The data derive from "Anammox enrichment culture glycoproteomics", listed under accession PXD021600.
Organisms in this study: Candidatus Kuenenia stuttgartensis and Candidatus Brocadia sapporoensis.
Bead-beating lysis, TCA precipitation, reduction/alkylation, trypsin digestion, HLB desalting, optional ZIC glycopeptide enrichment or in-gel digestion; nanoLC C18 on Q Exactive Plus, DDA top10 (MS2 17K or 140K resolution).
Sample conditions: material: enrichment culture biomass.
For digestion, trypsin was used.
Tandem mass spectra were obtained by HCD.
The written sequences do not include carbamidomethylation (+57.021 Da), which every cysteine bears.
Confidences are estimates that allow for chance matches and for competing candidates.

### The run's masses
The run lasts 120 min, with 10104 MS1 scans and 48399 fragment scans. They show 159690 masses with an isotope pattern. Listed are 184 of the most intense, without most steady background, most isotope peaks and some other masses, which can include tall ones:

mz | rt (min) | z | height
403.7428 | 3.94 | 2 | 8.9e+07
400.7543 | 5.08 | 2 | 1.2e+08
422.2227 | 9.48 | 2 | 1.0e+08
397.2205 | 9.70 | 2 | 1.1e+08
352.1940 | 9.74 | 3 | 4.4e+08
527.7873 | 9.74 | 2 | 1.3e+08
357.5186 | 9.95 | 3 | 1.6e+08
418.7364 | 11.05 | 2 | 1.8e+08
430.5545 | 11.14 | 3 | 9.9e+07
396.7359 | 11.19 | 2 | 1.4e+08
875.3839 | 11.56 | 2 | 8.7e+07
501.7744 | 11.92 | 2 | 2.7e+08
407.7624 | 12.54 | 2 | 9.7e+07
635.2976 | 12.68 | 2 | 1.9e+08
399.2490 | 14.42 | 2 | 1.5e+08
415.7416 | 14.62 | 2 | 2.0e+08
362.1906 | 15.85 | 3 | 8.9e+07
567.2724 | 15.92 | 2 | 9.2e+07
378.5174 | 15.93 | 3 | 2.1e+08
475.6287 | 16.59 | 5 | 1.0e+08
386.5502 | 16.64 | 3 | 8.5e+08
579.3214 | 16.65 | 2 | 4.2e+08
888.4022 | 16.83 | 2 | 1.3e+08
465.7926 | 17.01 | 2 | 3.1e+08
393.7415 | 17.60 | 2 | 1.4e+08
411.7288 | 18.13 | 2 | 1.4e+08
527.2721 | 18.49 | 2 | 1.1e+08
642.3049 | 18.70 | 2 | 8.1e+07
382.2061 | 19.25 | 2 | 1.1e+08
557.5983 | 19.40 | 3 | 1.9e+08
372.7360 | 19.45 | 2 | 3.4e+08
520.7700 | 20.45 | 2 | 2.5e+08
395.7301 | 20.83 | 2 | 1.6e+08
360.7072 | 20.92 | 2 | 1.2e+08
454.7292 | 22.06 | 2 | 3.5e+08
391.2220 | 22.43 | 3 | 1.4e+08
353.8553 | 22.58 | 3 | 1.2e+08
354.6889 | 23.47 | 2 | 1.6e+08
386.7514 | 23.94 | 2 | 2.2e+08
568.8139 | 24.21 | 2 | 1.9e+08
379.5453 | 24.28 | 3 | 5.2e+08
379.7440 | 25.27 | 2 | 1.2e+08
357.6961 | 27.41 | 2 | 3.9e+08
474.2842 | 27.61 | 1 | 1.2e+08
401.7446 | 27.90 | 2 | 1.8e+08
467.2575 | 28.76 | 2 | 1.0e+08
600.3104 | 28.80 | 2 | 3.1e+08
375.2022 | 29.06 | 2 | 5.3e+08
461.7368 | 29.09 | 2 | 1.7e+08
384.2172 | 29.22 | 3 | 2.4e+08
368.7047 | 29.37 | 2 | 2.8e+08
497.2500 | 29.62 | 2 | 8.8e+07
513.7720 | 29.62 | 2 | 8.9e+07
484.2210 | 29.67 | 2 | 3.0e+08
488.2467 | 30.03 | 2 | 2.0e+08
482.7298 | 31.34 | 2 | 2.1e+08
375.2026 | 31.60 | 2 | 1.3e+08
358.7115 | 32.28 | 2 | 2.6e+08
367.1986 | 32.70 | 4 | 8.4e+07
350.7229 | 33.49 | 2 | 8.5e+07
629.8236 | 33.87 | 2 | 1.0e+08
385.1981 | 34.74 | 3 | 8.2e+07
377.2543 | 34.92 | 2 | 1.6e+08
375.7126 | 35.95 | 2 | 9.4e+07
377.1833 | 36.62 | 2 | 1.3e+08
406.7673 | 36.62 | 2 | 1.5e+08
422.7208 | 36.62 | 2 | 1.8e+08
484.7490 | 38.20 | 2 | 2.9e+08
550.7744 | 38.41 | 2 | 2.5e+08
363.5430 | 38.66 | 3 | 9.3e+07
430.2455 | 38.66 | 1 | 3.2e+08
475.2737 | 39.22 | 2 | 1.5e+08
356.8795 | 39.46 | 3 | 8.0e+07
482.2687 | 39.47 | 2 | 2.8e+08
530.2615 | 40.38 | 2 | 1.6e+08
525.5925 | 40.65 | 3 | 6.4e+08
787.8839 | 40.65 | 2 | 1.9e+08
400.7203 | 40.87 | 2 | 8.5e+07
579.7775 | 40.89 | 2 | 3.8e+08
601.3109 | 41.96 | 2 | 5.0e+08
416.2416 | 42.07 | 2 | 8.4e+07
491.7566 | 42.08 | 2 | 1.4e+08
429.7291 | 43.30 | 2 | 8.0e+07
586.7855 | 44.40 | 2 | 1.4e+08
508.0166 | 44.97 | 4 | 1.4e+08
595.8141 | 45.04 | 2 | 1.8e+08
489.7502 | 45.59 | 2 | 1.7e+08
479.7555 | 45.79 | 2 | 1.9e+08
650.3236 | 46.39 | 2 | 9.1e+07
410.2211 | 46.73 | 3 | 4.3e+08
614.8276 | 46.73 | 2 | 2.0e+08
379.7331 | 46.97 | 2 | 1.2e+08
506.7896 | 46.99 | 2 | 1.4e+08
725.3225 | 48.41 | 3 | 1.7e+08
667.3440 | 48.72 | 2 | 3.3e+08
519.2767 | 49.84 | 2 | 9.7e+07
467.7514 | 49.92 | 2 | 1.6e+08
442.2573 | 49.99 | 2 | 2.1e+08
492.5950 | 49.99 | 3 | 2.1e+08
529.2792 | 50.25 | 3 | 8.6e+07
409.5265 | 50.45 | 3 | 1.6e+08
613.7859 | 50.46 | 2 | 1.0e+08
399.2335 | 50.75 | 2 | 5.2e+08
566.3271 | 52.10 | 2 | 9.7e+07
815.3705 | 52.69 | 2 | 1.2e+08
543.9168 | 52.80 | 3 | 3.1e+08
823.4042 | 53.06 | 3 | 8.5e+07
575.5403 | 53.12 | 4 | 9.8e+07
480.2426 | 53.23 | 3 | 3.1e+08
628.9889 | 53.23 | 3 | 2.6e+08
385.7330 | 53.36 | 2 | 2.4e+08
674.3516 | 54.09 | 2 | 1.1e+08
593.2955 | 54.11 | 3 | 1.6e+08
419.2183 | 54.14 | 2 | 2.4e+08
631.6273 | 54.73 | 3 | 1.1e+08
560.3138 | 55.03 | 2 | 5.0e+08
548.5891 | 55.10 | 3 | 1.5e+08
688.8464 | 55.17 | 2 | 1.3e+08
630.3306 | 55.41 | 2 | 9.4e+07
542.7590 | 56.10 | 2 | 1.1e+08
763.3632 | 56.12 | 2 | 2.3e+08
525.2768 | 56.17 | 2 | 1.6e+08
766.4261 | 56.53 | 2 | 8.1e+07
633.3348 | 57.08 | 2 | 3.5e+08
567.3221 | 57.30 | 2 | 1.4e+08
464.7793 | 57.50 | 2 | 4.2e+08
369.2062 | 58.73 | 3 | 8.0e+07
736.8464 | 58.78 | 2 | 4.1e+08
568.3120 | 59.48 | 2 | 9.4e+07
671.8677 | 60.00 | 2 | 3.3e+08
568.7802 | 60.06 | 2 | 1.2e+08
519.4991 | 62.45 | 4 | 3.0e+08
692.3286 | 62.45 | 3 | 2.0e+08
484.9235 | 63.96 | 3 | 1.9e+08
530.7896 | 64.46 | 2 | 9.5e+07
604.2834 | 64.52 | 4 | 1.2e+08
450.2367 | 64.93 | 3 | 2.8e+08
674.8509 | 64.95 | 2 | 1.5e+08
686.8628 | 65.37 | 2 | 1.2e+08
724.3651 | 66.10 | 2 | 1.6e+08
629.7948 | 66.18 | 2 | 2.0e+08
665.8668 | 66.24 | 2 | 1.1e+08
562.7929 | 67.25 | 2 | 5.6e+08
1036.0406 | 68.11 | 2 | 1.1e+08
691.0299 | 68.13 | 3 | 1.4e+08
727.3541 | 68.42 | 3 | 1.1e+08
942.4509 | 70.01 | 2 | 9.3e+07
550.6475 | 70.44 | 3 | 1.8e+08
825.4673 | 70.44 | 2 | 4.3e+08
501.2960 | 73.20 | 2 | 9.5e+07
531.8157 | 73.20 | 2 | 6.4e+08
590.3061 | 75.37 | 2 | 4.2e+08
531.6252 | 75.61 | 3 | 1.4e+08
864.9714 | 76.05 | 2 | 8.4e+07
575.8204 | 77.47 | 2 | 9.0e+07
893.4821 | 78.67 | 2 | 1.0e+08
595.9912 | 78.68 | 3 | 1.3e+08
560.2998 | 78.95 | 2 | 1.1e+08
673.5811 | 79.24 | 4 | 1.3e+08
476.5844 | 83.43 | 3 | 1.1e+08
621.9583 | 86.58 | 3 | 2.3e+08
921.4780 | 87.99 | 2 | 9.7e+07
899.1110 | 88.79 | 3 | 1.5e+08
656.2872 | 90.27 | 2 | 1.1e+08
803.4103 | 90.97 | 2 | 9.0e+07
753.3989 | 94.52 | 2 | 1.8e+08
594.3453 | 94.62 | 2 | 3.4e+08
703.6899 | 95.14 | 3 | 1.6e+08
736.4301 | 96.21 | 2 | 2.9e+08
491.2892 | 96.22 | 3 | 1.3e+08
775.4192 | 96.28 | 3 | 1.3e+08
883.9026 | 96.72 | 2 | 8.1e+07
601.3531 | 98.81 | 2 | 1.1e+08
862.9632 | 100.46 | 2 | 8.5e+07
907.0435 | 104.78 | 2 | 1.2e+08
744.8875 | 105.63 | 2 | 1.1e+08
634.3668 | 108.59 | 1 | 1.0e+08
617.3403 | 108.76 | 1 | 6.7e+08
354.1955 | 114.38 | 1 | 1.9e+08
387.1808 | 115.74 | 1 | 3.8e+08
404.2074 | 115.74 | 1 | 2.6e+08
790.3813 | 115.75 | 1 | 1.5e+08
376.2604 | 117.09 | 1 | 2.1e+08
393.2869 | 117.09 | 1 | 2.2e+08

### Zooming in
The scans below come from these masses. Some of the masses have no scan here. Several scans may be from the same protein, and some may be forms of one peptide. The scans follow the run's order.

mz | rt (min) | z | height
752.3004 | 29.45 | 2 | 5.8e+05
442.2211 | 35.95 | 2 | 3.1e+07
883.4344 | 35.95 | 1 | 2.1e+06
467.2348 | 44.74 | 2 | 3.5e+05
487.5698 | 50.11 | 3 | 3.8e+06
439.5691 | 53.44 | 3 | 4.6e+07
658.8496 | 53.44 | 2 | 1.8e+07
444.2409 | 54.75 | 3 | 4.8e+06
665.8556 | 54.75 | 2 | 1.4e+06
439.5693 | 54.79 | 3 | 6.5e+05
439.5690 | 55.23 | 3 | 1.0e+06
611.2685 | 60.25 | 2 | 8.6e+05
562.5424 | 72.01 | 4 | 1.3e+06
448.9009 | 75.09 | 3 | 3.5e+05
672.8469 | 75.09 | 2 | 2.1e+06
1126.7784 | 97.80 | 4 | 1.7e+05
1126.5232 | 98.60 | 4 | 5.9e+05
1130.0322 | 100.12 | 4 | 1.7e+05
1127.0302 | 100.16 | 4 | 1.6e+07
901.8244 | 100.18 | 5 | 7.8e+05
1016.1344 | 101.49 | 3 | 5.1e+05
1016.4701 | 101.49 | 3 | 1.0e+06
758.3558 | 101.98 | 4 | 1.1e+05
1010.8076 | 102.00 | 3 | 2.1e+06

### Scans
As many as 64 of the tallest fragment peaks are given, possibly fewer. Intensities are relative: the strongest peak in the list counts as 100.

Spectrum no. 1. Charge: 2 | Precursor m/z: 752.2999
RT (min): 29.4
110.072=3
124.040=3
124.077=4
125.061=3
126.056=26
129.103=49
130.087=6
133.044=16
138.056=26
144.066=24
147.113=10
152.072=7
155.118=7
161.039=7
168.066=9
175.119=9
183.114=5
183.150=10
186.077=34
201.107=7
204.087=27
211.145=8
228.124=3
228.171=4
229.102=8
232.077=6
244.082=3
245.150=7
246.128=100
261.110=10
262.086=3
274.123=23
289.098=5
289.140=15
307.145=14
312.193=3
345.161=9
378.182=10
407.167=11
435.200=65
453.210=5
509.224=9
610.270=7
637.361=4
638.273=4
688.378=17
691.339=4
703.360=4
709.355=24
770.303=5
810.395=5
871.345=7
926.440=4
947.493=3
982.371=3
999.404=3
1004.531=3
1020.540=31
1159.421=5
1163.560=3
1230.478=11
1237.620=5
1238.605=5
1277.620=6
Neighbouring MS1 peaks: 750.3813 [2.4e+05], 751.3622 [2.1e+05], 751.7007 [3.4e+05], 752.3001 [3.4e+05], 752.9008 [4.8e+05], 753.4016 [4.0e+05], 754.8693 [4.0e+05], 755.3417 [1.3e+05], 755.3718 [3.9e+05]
What it could be:
  CIACQTCTMACK (prob. 0.99)
Fragment annotation:
246.128	a2
129.103	y1-H2O
274.123	b2
133.044	a1
307.145	y2
1230.478	y10
147.113	y1
378.182	y3
509.224	y4
345.161	b3
610.270	y5
871.345	y7
130.087	y1-NH3
770.303	y6
999.404	y8

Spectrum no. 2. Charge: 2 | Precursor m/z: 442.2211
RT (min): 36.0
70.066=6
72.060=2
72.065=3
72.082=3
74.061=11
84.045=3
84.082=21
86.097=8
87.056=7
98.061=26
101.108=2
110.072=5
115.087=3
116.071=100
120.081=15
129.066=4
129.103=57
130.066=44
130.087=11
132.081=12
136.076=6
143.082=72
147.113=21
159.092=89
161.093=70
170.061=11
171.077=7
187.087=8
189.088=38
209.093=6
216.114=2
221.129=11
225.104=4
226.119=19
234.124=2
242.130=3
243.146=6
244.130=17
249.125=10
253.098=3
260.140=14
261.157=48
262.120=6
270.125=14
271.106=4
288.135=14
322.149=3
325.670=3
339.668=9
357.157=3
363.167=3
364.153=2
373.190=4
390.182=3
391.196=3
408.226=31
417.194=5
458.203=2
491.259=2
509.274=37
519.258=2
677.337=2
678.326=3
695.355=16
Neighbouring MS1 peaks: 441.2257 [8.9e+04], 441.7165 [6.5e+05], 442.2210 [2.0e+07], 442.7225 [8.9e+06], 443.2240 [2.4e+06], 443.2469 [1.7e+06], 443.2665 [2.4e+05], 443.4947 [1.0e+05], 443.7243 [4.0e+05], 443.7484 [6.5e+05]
What it could be:
  STWTFNK (prob. 0.99)
Fragment annotation:
159.092	Imm-W
161.093	a2
129.103	y1-H2O
261.157	y2
189.088	b2
509.274	y4
408.226	y3
147.113	y1
84.082	Imm-K-NH3
244.130	y2-NH3
695.355	y5
120.081	Imm-F
270.125	int(TW-H2O)
288.135	int(TW)
260.140	int(TW-CO)
221.129	int(TF-CO)
74.061	Imm-T
130.087	y1-NH3
249.125	int(TF)
339.668	y5-NH3^2+
87.056	Imm-N
171.077	b2-H2O
262.120	int(FN)
243.146	y2-H2O
357.157	b3-H2O
391.196	y3-NH3
363.167	int(TFN)
678.326	y5-NH3
677.337	y5-H2O
491.259	y4-H2O
101.108	Imm-K
458.203	b4-H2O
234.124	int(FN-CO)

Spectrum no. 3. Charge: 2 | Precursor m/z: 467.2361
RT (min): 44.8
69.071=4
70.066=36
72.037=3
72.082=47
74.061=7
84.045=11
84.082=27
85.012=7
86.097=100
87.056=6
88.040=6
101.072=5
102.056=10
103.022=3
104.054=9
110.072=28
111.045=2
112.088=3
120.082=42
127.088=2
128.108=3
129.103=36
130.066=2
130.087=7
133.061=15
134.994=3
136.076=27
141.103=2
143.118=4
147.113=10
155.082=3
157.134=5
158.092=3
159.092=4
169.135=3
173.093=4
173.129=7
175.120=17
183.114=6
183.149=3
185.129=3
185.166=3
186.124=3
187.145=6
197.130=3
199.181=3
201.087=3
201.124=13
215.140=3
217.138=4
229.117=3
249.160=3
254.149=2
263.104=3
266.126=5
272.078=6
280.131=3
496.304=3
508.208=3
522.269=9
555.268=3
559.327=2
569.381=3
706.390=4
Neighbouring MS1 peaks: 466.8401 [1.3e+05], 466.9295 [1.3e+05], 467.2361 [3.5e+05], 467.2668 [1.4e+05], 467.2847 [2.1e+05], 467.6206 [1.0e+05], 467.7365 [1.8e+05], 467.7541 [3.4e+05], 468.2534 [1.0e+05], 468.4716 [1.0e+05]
What it could be: none found

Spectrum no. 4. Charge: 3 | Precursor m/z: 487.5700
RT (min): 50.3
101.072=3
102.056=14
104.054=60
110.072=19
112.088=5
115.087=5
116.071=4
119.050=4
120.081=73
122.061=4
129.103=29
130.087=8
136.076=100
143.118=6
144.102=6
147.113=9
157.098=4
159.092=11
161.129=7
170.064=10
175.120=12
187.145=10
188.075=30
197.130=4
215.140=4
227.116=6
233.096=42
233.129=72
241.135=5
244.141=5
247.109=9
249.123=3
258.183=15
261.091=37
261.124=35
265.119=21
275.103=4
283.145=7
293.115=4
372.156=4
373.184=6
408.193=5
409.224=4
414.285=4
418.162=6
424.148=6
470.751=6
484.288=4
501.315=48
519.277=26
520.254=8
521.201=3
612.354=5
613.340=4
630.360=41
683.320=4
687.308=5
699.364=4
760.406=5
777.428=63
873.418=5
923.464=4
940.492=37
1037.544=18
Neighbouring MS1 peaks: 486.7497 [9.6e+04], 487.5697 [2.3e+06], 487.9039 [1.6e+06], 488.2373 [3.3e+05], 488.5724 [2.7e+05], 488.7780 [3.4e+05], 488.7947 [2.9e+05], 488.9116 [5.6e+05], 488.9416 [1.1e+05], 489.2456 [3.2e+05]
What it could be:
  MEYPYFESR[+14.0157]PK (prob. 0.30)
  MEYPYFESRPK[+14.0157] (prob. 0.15)
Localization is not certain.
Fragment annotation, taking the likeliest candidate:
136.076	Imm-Y
120.081	Imm-F
233.129	int(YP-CO)
777.428	y6
104.054	Imm-M
501.315	y4
233.096	a2
630.360	y5
261.091	b2
940.492	y7
261.124	int(YP)
129.103	y1-H2O
519.277	y8^2+
265.119	int(EY-CO)
1037.544	y8
102.056	Imm-E
147.113	y1
130.087	y1-NH3
470.751	y7^2+
760.406	y6-NH3
612.354	y5-H2O
408.193	int(PYF)
484.288	y4-NH3
923.464	y7-NH3
293.115	int(EY)
275.103	int(EY-H2O)
414.285	y3

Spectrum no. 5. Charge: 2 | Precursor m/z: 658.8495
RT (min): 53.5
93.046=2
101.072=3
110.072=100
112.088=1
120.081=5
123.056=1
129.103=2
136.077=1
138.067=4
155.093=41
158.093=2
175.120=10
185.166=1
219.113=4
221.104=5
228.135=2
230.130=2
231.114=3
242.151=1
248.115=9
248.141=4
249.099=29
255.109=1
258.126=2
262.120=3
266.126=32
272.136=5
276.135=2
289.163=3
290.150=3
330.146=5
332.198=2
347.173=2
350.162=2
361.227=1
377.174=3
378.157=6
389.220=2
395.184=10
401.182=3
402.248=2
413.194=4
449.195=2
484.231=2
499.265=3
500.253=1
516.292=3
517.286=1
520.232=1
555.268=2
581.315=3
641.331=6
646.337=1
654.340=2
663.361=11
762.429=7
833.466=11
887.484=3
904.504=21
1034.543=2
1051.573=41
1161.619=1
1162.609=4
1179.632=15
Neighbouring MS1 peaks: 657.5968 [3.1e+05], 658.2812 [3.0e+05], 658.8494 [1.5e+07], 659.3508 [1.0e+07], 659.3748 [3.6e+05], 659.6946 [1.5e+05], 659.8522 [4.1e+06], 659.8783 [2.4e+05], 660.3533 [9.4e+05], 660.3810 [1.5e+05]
What it could be:
  HQFAAVFNINR (prob. 0.99)
Fragment annotation:
110.072	Imm-H
1051.573	y9
266.126	b2
249.099	b2-NH3
904.504	y8
1179.632	y10
833.466	y7
663.361	y5
395.184	b3-H2O
175.120	y1
248.115	b2-H2O
762.429	y6
272.136	y2-NH3
120.081	Imm-F
413.194	b3
219.113	int(FA)
1162.609	y10-NH3
248.141	int(QF-CO)
101.072	Imm-Q
516.292	y4
262.120	int(FN)
289.163	y2
499.265	y4-NH3
290.150	int(FAA)
887.484	y8-NH3
484.231	b4
158.093	y1-NH3
555.268	b5
1034.543	y9-NH3
276.135	int(QF)
402.248	y3
347.173	int(QFA)
654.340	b6
389.220	int(FAAV)
228.135	int(NI)
112.088	Imm-R-NH3
646.337	y5-NH3
242.151	int(AAV)

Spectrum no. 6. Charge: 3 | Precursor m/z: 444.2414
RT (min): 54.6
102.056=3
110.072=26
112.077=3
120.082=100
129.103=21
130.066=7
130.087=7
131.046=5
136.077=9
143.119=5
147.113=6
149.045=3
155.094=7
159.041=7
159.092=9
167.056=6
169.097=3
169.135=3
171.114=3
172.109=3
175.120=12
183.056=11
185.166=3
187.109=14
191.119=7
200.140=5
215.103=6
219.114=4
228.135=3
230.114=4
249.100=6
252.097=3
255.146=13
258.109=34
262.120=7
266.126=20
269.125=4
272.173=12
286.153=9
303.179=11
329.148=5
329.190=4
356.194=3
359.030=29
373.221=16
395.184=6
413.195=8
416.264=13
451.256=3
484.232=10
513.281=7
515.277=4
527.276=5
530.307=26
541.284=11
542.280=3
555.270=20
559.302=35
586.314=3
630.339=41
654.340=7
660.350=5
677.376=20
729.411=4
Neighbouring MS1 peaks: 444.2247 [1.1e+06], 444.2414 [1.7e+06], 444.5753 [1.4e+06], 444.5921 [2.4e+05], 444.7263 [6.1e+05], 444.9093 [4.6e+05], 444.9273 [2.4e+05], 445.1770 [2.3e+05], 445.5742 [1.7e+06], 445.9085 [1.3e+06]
Against scan 5, the neutral mass is about 14.02 Da heavier. Shared peaks include scan 5's b2, b3, b4, b5 and b6. Shifted by that mass: scan 5's y2 to 303.179, y3 to 416.264, y4 to 530.307, y5 to 677.376.
What it could be:
  HQFAAVFNINR[+14.0157] (prob. 0.75)
Fragment annotation:
120.082	Imm-F
110.072	Imm-H
530.307	y4
677.376	y5
266.126	b2
555.270	b5
416.264	y3
303.179	y2
484.232	b4
286.153	y2-NH3
413.195	b3
262.120	int(FN)
513.281	y4-NH3
654.340	b6
191.119	int(FA-CO)
249.100	b2-NH3
395.184	b3-H2O
660.350	y5-NH3
200.140	int(NI-CO)
143.119	int(AV-CO)
527.276	a5
219.114	int(FA)
172.109	y1-NH3
228.135	int(NI)
171.114	int(AV)

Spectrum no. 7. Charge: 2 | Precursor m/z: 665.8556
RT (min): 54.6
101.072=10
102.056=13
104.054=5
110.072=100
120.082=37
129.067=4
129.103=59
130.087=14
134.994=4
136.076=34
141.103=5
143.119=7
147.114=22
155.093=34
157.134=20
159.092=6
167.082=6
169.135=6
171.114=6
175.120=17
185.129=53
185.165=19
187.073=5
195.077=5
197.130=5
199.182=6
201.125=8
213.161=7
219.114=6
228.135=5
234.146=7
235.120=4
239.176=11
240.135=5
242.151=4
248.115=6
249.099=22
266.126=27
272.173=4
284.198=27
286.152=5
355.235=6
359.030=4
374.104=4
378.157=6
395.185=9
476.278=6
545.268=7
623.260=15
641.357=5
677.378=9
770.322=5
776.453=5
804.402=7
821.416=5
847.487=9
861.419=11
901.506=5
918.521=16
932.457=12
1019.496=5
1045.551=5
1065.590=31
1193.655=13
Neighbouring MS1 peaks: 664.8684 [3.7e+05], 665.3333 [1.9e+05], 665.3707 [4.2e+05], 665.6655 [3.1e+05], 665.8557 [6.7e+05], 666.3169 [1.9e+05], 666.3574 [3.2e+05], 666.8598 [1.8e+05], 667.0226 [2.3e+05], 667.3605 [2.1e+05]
What it could be:
  HQFAAVFNINR[+14.0157] (prob. 0.25)
Fragment annotation:
110.072	Imm-H
120.082	Imm-F
1065.590	y9
266.126	b2
249.099	b2-NH3
918.521	y8
1193.655	y10
101.072	Imm-Q
847.487	y7
395.185	b3-H2O
677.378	y5
248.115	b2-H2O
776.453	y6
901.506	y8-NH3
286.152	y2-NH3
242.151	int(AAV)

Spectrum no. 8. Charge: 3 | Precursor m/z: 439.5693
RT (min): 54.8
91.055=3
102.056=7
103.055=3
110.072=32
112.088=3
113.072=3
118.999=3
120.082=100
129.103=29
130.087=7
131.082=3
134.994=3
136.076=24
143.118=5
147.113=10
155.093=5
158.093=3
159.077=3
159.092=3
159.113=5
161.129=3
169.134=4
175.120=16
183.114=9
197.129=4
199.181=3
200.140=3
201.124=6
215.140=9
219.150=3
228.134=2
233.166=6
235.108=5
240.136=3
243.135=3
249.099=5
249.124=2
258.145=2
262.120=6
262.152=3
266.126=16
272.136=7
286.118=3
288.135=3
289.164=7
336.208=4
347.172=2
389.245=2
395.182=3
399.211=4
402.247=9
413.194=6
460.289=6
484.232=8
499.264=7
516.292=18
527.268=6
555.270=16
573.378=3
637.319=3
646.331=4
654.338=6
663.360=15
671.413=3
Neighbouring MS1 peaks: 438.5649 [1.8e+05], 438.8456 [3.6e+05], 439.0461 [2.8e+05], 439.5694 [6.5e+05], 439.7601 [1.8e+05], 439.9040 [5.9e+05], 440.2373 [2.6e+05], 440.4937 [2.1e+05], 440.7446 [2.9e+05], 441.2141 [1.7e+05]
The same neutral mass as scan 5, in a different charge state. Recurring here: scan 5's b4, b5, b6, y1, y2, y3, y4 and y5.
What it could be:
  HQFAAVFNINR (prob. 0.99)
Fragment annotation:
120.082	Imm-F
110.072	Imm-H
516.292	y4
555.270	b5
175.120	y1
266.126	b2
663.360	y5
402.247	y3
484.232	b4
499.264	y4-NH3
289.164	y2
272.136	y2-NH3
262.120	int(FN)
413.194	b3
654.338	b6
249.099	b2-NH3
646.331	y5-NH3
395.182	b3-H2O
200.140	int(NI-CO)
112.088	Imm-R-NH3
158.093	y1-NH3
347.172	int(QFA)
228.134	int(NI)

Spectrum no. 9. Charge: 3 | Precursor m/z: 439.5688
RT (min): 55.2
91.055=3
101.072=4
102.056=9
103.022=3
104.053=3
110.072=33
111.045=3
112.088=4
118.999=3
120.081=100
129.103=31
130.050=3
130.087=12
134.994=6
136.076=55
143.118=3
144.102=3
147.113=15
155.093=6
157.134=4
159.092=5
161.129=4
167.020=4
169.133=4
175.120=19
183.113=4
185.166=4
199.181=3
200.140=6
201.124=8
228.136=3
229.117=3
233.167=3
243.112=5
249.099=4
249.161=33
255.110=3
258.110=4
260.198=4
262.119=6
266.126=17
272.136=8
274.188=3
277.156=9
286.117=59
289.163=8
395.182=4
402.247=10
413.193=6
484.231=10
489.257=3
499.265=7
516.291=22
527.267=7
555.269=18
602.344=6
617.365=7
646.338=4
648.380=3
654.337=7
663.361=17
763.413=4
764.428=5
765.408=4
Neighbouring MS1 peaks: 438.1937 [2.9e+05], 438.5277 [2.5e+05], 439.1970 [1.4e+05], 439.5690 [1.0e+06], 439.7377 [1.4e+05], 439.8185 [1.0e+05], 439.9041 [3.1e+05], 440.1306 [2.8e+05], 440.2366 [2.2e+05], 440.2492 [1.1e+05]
Same neutral mass as scan 5, at another charge, but 2 min later. The peaks in common include that scan's b4, b5, b6, y1, y2, y3, y4 and y5.
What it could be:
  HQFAAVFNINR (prob. 0.99)
Fragment annotation:
120.081	Imm-F
110.072	Imm-H
516.291	y4
175.120	y1
555.269	b5
266.126	b2
663.361	y5
402.247	y3
484.231	b4
272.136	y2-NH3
289.163	y2
654.337	b6
499.265	y4-NH3
262.119	int(FN)
413.193	b3
200.140	int(NI-CO)
646.338	y5-NH3
101.072	Imm-Q
249.099	b2-NH3
395.182	b3-H2O
112.088	Imm-R-NH3
228.136	int(NI)

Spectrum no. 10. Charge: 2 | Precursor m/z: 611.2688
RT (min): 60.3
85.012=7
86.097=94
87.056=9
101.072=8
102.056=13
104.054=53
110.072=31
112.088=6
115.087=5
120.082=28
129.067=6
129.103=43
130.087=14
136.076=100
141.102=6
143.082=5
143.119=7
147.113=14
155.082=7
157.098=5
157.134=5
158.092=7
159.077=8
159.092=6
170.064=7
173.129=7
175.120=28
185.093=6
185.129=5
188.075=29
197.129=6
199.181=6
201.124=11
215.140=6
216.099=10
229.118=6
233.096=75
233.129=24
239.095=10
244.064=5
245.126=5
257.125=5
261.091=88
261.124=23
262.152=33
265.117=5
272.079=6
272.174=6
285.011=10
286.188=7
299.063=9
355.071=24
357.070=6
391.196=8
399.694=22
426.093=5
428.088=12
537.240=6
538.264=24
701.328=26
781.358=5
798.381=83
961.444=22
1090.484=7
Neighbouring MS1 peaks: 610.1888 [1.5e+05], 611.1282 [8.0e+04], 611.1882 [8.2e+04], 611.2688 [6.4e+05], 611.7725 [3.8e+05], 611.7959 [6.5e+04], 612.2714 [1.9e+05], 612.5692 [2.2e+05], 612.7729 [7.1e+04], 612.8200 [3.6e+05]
What it could be:
  MEYPYFESR (prob. 0.99)
Fragment annotation:
136.076	Imm-Y
261.091	b2
798.381	y6
233.096	a2
104.054	Imm-M
262.152	y2
175.120	y1
120.082	Imm-F
701.328	y5
538.264	y4
261.124	y4-NH3^2+
961.444	y7
399.694	y6^2+
102.056	Imm-E
391.196	y3
1090.484	y8
158.092	y1-NH3
112.088	Imm-R-NH3
537.240	y8-NH3^2+
781.358	y6-NH3
245.126	y2-NH3

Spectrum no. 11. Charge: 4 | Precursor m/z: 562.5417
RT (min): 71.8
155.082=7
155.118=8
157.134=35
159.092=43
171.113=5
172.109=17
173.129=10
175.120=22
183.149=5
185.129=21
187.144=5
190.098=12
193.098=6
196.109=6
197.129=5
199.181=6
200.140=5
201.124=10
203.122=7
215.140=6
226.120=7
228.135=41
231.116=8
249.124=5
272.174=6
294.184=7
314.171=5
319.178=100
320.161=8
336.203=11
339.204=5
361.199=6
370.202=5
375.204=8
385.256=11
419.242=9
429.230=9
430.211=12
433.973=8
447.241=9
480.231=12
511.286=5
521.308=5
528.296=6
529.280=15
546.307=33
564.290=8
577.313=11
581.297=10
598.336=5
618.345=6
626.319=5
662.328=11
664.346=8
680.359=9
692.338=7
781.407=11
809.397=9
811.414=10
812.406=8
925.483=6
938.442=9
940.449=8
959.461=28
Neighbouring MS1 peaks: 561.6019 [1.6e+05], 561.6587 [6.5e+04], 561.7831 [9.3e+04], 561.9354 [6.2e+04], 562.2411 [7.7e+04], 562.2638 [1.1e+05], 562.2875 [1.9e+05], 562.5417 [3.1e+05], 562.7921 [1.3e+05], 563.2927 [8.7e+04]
What it could be:
  KNINQWAVGYIPEDKEWR picked at isotope +1 (prob. 0.70)
Fragment annotation:
159.092	Imm-W
959.461	y7
175.120	y1
480.231	y7^2+
581.297	b5-NH3
226.120	b2-NH3
361.199	y2
618.345	y4
339.204	b3-NH3
598.336	b5

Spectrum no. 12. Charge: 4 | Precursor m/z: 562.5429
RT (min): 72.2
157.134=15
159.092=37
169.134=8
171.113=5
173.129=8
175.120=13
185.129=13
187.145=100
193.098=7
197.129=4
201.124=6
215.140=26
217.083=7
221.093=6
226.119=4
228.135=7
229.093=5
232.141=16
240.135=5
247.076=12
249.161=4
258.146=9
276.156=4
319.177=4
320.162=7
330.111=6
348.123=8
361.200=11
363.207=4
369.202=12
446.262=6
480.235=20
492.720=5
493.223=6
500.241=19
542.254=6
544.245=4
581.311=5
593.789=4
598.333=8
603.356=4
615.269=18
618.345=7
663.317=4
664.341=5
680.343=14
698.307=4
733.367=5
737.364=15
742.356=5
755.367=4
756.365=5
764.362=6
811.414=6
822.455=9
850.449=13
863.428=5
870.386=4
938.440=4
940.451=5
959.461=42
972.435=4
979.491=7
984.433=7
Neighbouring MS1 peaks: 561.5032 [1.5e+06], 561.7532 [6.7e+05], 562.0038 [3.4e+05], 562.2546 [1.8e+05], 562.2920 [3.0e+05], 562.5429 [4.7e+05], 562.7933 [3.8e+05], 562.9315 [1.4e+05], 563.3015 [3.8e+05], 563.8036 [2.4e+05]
What it could be:
  KNINQWAVGYIPEDKEWR picked at isotope +1 (prob. 0.90)
Fragment annotation:
959.461	y7
159.092	Imm-W
480.235	y7^2+
175.120	y1
361.200	y2
598.333	b5
320.162	int(VGY)
228.135	int(AVG)
733.367	y5
581.311	b5-NH3
226.119	b2-NH3

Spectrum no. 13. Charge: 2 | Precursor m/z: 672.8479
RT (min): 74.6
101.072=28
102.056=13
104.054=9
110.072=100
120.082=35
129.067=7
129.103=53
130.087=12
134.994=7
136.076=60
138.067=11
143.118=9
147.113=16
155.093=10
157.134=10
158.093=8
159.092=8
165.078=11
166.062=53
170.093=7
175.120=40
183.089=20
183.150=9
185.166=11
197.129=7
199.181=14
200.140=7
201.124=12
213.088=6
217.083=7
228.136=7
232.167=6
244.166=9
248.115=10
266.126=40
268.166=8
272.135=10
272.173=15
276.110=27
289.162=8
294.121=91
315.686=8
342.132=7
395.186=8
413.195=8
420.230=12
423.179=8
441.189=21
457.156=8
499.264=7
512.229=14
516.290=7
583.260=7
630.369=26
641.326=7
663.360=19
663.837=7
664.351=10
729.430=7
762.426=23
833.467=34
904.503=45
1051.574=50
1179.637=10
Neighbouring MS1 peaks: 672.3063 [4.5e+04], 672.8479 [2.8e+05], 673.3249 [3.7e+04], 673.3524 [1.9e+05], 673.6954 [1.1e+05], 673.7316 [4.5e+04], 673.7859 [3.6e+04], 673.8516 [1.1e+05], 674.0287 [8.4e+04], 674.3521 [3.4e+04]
Against scan 8, the neutral mass is about 28.00 Da heavier. The peaks in common include that scan's y1, y2, y4 and y5. Moved by the same mass: scan 8's b2 to 294.121, b3 to 441.189, b4 to 512.229, b5 to 583.260.
What it could be:
  [+27.9949]-HQFAAVFNINR (prob. 0.90)
Fragment annotation:
110.072	Imm-H
294.121	b2
166.062	b1
1051.574	y9
904.503	y8
266.126	a2
175.120	y1
120.082	Imm-F
833.467	y7
101.072	Imm-Q
276.110	b2-H2O
762.426	y6
441.189	b3
663.360	y5
512.229	b4
138.067	a1
1179.637	y10
272.135	y2-NH3
423.179	b3-H2O
289.162	y2
413.195	a3
158.093	y1-NH3
200.140	int(NI-CO)
228.136	int(NI)
663.837	precursor-H2O^2+
516.290	y4
499.264	y4-NH3
583.260	b5

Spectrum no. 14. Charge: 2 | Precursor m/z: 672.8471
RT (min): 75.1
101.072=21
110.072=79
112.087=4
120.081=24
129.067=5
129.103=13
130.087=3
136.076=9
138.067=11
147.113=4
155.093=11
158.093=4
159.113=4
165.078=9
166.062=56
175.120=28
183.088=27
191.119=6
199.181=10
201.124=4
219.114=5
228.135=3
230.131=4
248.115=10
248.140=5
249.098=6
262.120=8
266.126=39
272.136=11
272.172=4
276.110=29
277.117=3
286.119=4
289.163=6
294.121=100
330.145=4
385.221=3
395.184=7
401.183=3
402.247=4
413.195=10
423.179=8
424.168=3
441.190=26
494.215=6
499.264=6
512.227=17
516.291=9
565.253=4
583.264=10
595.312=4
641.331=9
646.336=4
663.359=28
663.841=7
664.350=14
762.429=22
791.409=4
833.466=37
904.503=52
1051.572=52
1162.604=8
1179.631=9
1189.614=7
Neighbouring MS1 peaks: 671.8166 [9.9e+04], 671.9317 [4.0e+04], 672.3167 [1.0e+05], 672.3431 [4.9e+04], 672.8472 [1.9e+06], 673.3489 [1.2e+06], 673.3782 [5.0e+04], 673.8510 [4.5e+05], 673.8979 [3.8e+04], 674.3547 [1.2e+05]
The same precursor as scan 13 and at about the same time. The peaks in common include scan 13's y2, y4, y5, y6, y7, y8, y9 and y10.
What it could be:
  [+27.9949]-HQFAAVFNINR (prob. 0.90)
Fragment annotation:
294.121	b2
110.072	Imm-H
166.062	b1
904.503	y8
1051.572	y9
266.126	a2
833.466	y7
276.110	b2-H2O
175.120	y1
663.359	y5
441.190	b3
120.081	Imm-F
762.429	y6
101.072	Imm-Q
512.227	b4
272.136	y2-NH3
138.067	a1
583.264	b5
413.195	a3
1179.631	y10
516.291	y4
1162.604	y10-NH3
423.179	b3-H2O
262.120	int(FN)
663.841	precursor-H2O^2+
289.163	y2
494.215	b4-H2O
191.119	int(FA-CO)
499.264	y4-NH3
219.114	int(FA)
402.247	y3
646.336	y5-NH3
112.087	Imm-R-NH3
565.253	b5-H2O
158.093	y1-NH3
424.168	b3-NH3
385.221	y3-NH3
228.135	int(NI)

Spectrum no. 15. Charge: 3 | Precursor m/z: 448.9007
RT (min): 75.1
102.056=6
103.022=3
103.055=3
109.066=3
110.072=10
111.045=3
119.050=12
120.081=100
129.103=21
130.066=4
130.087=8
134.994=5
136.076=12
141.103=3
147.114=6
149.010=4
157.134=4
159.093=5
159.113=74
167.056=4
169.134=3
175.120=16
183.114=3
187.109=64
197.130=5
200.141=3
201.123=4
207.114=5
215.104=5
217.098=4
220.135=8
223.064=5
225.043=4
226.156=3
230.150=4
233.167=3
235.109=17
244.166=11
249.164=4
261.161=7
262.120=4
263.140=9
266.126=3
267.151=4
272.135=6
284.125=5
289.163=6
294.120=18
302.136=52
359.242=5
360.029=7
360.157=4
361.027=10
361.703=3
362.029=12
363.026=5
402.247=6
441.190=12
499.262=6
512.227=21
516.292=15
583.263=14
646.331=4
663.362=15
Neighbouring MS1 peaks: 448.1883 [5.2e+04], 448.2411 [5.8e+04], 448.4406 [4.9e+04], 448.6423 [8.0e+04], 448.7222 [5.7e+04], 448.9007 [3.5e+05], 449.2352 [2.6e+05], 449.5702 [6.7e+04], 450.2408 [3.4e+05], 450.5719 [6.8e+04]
The same neutral mass as scan 14, in a different charge state and at about the same time. The peaks in common include that scan's b3, b4, b5, y1, y2, y3, y4 and y5.
What it could be:
  [+27.9949]-HQFAAVFNINR (prob. 0.85)
Fragment annotation:
120.081	Imm-F
512.227	b4
294.120	b2
175.120	y1
663.362	y5
516.292	y4
583.263	b5
441.190	b3
110.072	Imm-H
272.135	y2-NH3
499.262	y4-NH3
402.247	y3
289.163	y2
646.331	y5-NH3
266.126	a2

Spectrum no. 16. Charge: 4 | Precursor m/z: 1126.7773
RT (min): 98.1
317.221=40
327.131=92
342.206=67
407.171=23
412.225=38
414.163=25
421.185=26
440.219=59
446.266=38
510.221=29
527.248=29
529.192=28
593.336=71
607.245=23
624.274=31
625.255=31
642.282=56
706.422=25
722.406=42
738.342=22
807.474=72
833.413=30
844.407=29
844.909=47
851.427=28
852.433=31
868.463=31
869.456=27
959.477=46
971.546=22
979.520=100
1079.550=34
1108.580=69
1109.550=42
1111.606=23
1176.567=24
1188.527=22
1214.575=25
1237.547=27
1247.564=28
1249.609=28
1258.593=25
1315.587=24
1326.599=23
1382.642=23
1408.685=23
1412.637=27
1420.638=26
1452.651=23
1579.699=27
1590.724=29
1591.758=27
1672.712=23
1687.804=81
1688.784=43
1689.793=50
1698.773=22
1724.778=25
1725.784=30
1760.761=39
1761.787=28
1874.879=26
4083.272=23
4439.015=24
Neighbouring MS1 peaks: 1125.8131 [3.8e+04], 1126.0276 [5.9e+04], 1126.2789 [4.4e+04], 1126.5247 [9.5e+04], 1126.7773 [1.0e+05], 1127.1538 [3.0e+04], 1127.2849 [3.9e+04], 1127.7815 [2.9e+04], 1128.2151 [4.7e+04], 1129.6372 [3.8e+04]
What it could be:
  LIDSPDNIWYTDDKDKETSQYGTGAPYGTYEGDTIFEVAK picked at isotope +1 (prob. 0.65)
  LIDSPDNIWYTDDKDKETSQ[+0.9840]YGTGAPYGTYEGDTIFEVAK (prob. 0.20)
A deamidated peptide is hard to tell from a heavier isotope of the unmodified one.
Fragment annotation, taking the likeliest candidate:
979.520	y9
327.131	int(PDN)
807.474	y7
593.336	y5
342.206	b3
440.219	int(PDNI)
317.221	y3
446.266	y4
852.433	b8-NH3 iso1
851.427	b8-NH3
1874.879	y33^2+
706.422	y6
414.163	int(SPDN)
738.342	b7-NH3

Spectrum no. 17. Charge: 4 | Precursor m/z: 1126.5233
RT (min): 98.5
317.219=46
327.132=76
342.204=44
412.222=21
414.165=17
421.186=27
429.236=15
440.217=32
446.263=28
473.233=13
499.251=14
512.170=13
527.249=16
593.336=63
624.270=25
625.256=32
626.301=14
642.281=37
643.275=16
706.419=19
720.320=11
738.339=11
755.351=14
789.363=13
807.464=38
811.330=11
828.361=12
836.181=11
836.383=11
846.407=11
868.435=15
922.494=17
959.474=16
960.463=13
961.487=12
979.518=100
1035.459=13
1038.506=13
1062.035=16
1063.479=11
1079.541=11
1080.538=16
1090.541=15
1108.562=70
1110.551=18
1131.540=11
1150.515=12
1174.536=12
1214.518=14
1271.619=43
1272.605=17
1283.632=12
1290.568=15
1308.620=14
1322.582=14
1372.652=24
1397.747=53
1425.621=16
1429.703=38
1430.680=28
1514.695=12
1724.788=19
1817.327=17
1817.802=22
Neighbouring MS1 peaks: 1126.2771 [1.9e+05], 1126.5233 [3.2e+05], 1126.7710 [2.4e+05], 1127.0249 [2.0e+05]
What it could be:
  LIDSPDNIWYTDDKDKETSQYGTGAPYGTYEGDTIFEVAK (prob. 0.90)
Fragment annotation:
979.518	y9
327.132	int(PDN)
1108.562	y10
593.336	y5
317.219	y3
342.204	b3
1271.619	y11
807.464	y7
1429.703	y13
440.217	int(PDNI)
446.263	y4
1372.652	y12
706.419	y6
414.165	int(SPDN)
922.494	y8
868.435	b8
1090.541	y10-H2O
429.236	b4
755.351	b7
960.463	b16^2+
789.363	int(PDNIWY)
1150.515	y31^3+
961.487	y9-H2O
1174.536	b20-NH3^2+
836.383	y15-H2O^2+
738.339	b7-NH3

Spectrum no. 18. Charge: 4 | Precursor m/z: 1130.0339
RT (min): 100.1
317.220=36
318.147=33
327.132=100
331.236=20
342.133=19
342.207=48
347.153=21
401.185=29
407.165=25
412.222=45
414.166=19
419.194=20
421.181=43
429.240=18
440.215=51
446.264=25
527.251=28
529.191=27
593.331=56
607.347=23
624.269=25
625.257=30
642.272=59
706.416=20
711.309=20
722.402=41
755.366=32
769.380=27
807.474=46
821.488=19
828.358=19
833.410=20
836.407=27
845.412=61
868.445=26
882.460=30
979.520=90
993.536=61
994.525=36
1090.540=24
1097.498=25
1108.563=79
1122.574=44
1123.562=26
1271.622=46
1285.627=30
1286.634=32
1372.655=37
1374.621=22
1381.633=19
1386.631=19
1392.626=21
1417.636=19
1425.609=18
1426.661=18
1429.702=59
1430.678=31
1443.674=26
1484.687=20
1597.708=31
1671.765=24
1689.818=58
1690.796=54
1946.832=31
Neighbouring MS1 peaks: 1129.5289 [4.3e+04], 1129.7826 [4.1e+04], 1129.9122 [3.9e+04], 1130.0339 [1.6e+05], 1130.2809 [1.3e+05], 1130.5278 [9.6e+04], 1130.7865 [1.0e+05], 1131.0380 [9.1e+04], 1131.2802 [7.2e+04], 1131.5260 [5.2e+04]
What it could be: no reliable match

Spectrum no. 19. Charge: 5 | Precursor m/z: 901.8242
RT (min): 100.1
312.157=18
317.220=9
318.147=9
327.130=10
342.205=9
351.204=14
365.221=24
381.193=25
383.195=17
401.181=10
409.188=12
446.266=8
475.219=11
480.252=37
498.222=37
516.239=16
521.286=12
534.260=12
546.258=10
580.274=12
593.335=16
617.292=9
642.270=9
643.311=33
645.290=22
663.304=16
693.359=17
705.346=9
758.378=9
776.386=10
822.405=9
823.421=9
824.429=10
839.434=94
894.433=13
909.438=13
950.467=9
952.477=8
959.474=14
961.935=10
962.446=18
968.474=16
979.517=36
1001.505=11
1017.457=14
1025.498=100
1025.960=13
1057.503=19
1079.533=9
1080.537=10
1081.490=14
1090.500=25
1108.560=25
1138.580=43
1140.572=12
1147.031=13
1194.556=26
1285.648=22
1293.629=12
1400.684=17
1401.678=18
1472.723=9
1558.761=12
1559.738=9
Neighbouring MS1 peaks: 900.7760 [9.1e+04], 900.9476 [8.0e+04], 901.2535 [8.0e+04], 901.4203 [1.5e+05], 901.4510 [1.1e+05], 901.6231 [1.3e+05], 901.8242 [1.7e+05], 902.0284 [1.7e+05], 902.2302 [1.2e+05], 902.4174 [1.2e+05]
What it could be:
  LIDSPDNIWYTDDKDKETSQYGTGAPYGTYEGDTIFEVAK picked at isotope +2 (prob. 0.50)
  LIDSPDN[+0.9840]IWYTDDKDKETSQYGTGAPYGTYEGDTIFEVAK picked at isotope +1 (prob. 0.10)
A deamidated peptide is hard to tell from a heavier isotope of the unmodified one.
Fragment annotation, taking the likeliest candidate:
979.517	y9
1194.556	b32^3+
1108.560	y10
593.335	y5
909.438	y17^2+
317.220	y3
342.205	b3
446.266	y4

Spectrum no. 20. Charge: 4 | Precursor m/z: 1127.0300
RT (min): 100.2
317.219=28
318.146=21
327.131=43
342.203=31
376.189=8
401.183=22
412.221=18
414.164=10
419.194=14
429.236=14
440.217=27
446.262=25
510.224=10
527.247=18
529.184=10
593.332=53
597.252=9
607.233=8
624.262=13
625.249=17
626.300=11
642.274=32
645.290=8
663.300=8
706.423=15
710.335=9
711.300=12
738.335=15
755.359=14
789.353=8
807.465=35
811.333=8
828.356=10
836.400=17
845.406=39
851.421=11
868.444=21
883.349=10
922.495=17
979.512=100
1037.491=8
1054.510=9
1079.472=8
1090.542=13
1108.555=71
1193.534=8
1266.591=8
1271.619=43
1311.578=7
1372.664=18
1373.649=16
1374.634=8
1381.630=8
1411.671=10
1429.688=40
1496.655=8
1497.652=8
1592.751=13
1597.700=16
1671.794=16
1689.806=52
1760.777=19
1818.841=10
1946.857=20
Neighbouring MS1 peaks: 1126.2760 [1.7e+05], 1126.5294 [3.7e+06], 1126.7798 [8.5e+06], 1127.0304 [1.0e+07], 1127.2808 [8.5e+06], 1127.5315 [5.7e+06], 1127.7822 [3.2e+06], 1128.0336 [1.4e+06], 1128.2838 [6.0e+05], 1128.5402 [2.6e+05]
What it could be:
  LIDSPDNIWYTDDKDKETSQYGTGAPYGTYEGDTIFEVAK picked at isotope +2 (prob. 0.85)
Fragment annotation:
979.512	y9
1108.555	y10
593.332	y5
1689.806	y15
327.131	int(PDN)
1271.619	y11
1429.688	y13
845.406	y15^2+
807.465	y7
342.203	b3
317.219	y3
440.217	int(PDNI)
446.262	y4
318.146	int(PYG)
868.444	b8
1372.664	y12
836.400	y15-H2O^2+
922.495	y8
1671.794	y15-H2O
738.335	b7-NH3
429.236	b4
419.194	int(PYGT)
755.359	b7
1090.542	y10-H2O
1592.751	y14
711.300	int(PYGTYE)
851.421	b8-NH3
414.164	int(SPDN)
1411.671	y13-H2O
376.189	int(FEV)
1037.491	b9-NH3

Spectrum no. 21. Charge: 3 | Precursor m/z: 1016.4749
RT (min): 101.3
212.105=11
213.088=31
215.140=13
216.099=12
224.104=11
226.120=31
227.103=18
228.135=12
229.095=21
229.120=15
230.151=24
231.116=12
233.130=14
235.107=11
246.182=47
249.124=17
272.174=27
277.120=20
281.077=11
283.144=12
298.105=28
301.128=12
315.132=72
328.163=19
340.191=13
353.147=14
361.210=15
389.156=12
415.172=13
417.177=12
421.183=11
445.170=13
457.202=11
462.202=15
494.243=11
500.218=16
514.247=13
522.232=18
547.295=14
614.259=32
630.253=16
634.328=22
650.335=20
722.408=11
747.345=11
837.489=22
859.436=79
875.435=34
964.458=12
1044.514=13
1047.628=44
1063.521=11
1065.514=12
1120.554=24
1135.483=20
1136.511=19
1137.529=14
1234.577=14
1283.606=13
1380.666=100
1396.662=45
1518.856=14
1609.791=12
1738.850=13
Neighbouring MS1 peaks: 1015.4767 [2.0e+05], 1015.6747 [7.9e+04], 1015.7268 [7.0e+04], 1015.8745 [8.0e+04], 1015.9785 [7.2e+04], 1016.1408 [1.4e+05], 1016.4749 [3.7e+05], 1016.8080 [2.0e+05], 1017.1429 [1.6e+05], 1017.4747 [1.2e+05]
What it could be:
  GQEFM[+15.9949]WWNNVETKPYGGFPQSWDVK picked at isotope +1 (prob. 0.35)
  GQEFMW[+15.9949]WNNVETKPYGGFPQSWDVK picked at isotope +1 (prob. 0.30)
  GQEFMWW[+15.9949]NNVETKPYGGFPQSWDVK picked at isotope +1 (prob. 0.30)
Localization is not certain.
Fragment annotation, taking the likeliest candidate:
1380.666	y12
859.436	y7
315.132	b3
246.182	y2
614.259	int(PQSWD)
298.105	b3-NH3
1120.554	y10
634.328	y5
328.163	int(NNV)
361.210	y3
462.202	b4
547.295	y4
415.172	int(WNN)
445.170	b4-NH3
514.247	int(WNNV)
1738.850	y15
1283.606	y11
1609.791	y14
1063.521	y9

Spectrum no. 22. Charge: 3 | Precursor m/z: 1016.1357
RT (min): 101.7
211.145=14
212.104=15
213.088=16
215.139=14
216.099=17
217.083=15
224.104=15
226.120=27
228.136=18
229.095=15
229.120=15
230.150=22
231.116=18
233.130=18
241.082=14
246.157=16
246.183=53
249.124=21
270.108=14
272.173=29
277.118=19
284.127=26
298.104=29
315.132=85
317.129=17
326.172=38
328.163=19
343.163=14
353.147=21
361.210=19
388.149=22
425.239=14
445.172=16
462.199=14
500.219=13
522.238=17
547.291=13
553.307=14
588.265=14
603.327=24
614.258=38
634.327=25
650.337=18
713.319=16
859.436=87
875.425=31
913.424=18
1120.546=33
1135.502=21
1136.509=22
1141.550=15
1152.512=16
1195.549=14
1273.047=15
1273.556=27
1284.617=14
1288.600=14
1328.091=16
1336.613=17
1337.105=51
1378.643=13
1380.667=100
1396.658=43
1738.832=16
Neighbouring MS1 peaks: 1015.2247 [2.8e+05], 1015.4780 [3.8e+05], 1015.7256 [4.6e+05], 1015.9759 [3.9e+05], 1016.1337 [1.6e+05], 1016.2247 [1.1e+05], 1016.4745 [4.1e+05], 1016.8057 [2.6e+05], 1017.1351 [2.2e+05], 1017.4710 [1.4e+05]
What it could be:
  GQEFM[+15.9949]WWNNVETKPYGGFPQSWDVK (prob. 0.85)
Fragment annotation:
1380.667	y12
859.436	y7
315.132	b3
246.183	y2
614.258	int(PQSWD)
1120.546	y10
298.104	b3-NH3
634.327	y5
361.210	y3
328.163	int(NNV)
522.238	int(PYGGF)
445.172	b4-NH3
343.163	int(NVE)
462.199	b4
547.291	y4

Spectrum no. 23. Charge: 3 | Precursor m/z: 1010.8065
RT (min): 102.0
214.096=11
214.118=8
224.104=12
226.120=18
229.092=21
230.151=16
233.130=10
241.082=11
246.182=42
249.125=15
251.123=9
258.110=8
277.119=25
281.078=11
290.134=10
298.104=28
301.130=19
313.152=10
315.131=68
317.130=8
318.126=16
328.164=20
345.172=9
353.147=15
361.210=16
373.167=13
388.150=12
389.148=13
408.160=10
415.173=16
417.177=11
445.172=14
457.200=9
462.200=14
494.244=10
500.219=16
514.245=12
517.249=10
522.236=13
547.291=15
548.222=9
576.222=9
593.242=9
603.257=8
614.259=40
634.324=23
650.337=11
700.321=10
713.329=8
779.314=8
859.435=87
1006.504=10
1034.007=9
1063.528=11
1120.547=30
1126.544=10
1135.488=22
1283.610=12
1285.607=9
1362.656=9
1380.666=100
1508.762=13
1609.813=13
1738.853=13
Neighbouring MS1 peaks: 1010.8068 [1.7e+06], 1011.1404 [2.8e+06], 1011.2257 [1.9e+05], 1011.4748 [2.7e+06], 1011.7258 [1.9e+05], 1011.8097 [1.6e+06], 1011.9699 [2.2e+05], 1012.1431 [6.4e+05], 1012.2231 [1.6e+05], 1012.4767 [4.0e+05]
Against scan 22, this peptide measures about 15.99 Da lighter. The peaks in common include that scan's b4, y2, y3, y4, y5, y7, y10 and y12.
What it could be:
  GQEFMWWNNVETKPYGGFPQSWDVK (prob. 0.99)
Fragment annotation:
1380.666	y12
859.435	y7
315.131	b3
246.182	y2
614.259	int(PQSWD)
1120.547	y10
298.104	b3-NH3
277.119	int(EF)
634.324	y5
229.092	int(NN)
328.164	int(NNV)
301.130	int(WN)
226.120	int(PQ)
361.210	y3
230.151	int(TK)
415.173	int(WNN)
318.126	int(MW)
547.291	y4
249.125	int(EF-CO)
462.200	b4
445.172	b4-NH3
522.236	int(PYGGF)
373.167	int(WW)
1609.813	y14
1738.853	y15
1508.762	y13
389.148	int(SWD)
514.245	int(WNNV)
1283.610	y11
1063.528	y9
1126.544	y19^2+
1006.504	y8
313.152	int(PQS)
290.134	int(MW-CO)
408.160	int(EFM)
1362.656	y12-H2O
345.172	int(WW-CO)
593.242	b5
258.110	int(QE)
713.329	int(PQSWDV)
214.118	int(NV)

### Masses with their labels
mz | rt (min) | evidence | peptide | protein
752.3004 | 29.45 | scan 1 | CIACQTCTMACK | narH
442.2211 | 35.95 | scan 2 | STWTFNK | narH
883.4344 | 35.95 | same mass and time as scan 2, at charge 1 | STWTFNK | narH
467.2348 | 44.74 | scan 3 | unknown | -
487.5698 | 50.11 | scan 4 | MEYPYFESR[+14.0157]PK (only a guess) | narH, if the peptide is right
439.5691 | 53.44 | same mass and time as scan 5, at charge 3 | HQFAAVFNINR | narH
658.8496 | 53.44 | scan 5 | HQFAAVFNINR | narH
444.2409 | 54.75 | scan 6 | HQFAAVFNINR[+14.0157] (uncertain) | narH, if the peptide is right
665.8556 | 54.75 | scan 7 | HQFAAVFNINR[+14.0157] (only a guess) | narH, if the peptide is right
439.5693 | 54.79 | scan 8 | HQFAAVFNINR | narH
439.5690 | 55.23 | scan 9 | HQFAAVFNINR | narH
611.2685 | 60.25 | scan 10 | MEYPYFESR | narH
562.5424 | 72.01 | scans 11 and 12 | KNINQWAVGYIPEDKEWR picked at isotope +1 | narH
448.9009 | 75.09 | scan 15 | [+27.9949]-HQFAAVFNINR | narH
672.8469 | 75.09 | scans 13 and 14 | [+27.9949]-HQFAAVFNINR | narH
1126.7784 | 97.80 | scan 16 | LIDSPDNIWYTDDKDKETSQYGTGAPYGTYEGDTIFEVAK picked at isotope +1 (uncertain) | narH
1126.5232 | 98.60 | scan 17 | LIDSPDNIWYTDDKDKETSQYGTGAPYGTYEGDTIFEVAK | narH
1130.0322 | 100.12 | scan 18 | unknown | -
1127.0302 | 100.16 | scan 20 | LIDSPDNIWYTDDKDKETSQYGTGAPYGTYEGDTIFEVAK picked at isotope +2 | narH
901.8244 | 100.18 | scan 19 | LIDSPDNIWYTDDKDKETSQYGTGAPYGTYEGDTIFEVAK picked at isotope +2 (only a guess) | narH, if the peptide is right
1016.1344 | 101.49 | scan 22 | GQEFM[+15.9949]WWNNVETKPYGGFPQSWDVK | narH
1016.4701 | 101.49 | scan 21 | GQEFM[+15.9949]WWNNVETKPYGGFPQSWDVK picked at isotope +1 (site uncertain) | narH
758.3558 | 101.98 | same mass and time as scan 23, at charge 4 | GQEFMWWNNVETKPYGGFPQSWDVK | narH
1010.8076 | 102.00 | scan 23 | GQEFMWWNNVETKPYGGFPQSWDVK | narH

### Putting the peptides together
- Scans 1, 2, 5, 8, 9, 10, 12, 13, 14, 15, 16, 17, 20, 21, 22 and 23: 7 peptides of Nitrite oxidoreductase subunit B (narH, Q1PZD5, Kuenenia stuttgartiensis). These scans cover residues 13-21, 24-78, 82-121 and 123-140 of its 410 residues. Scans 4, 6, 7, 11 and 19 may belong here too.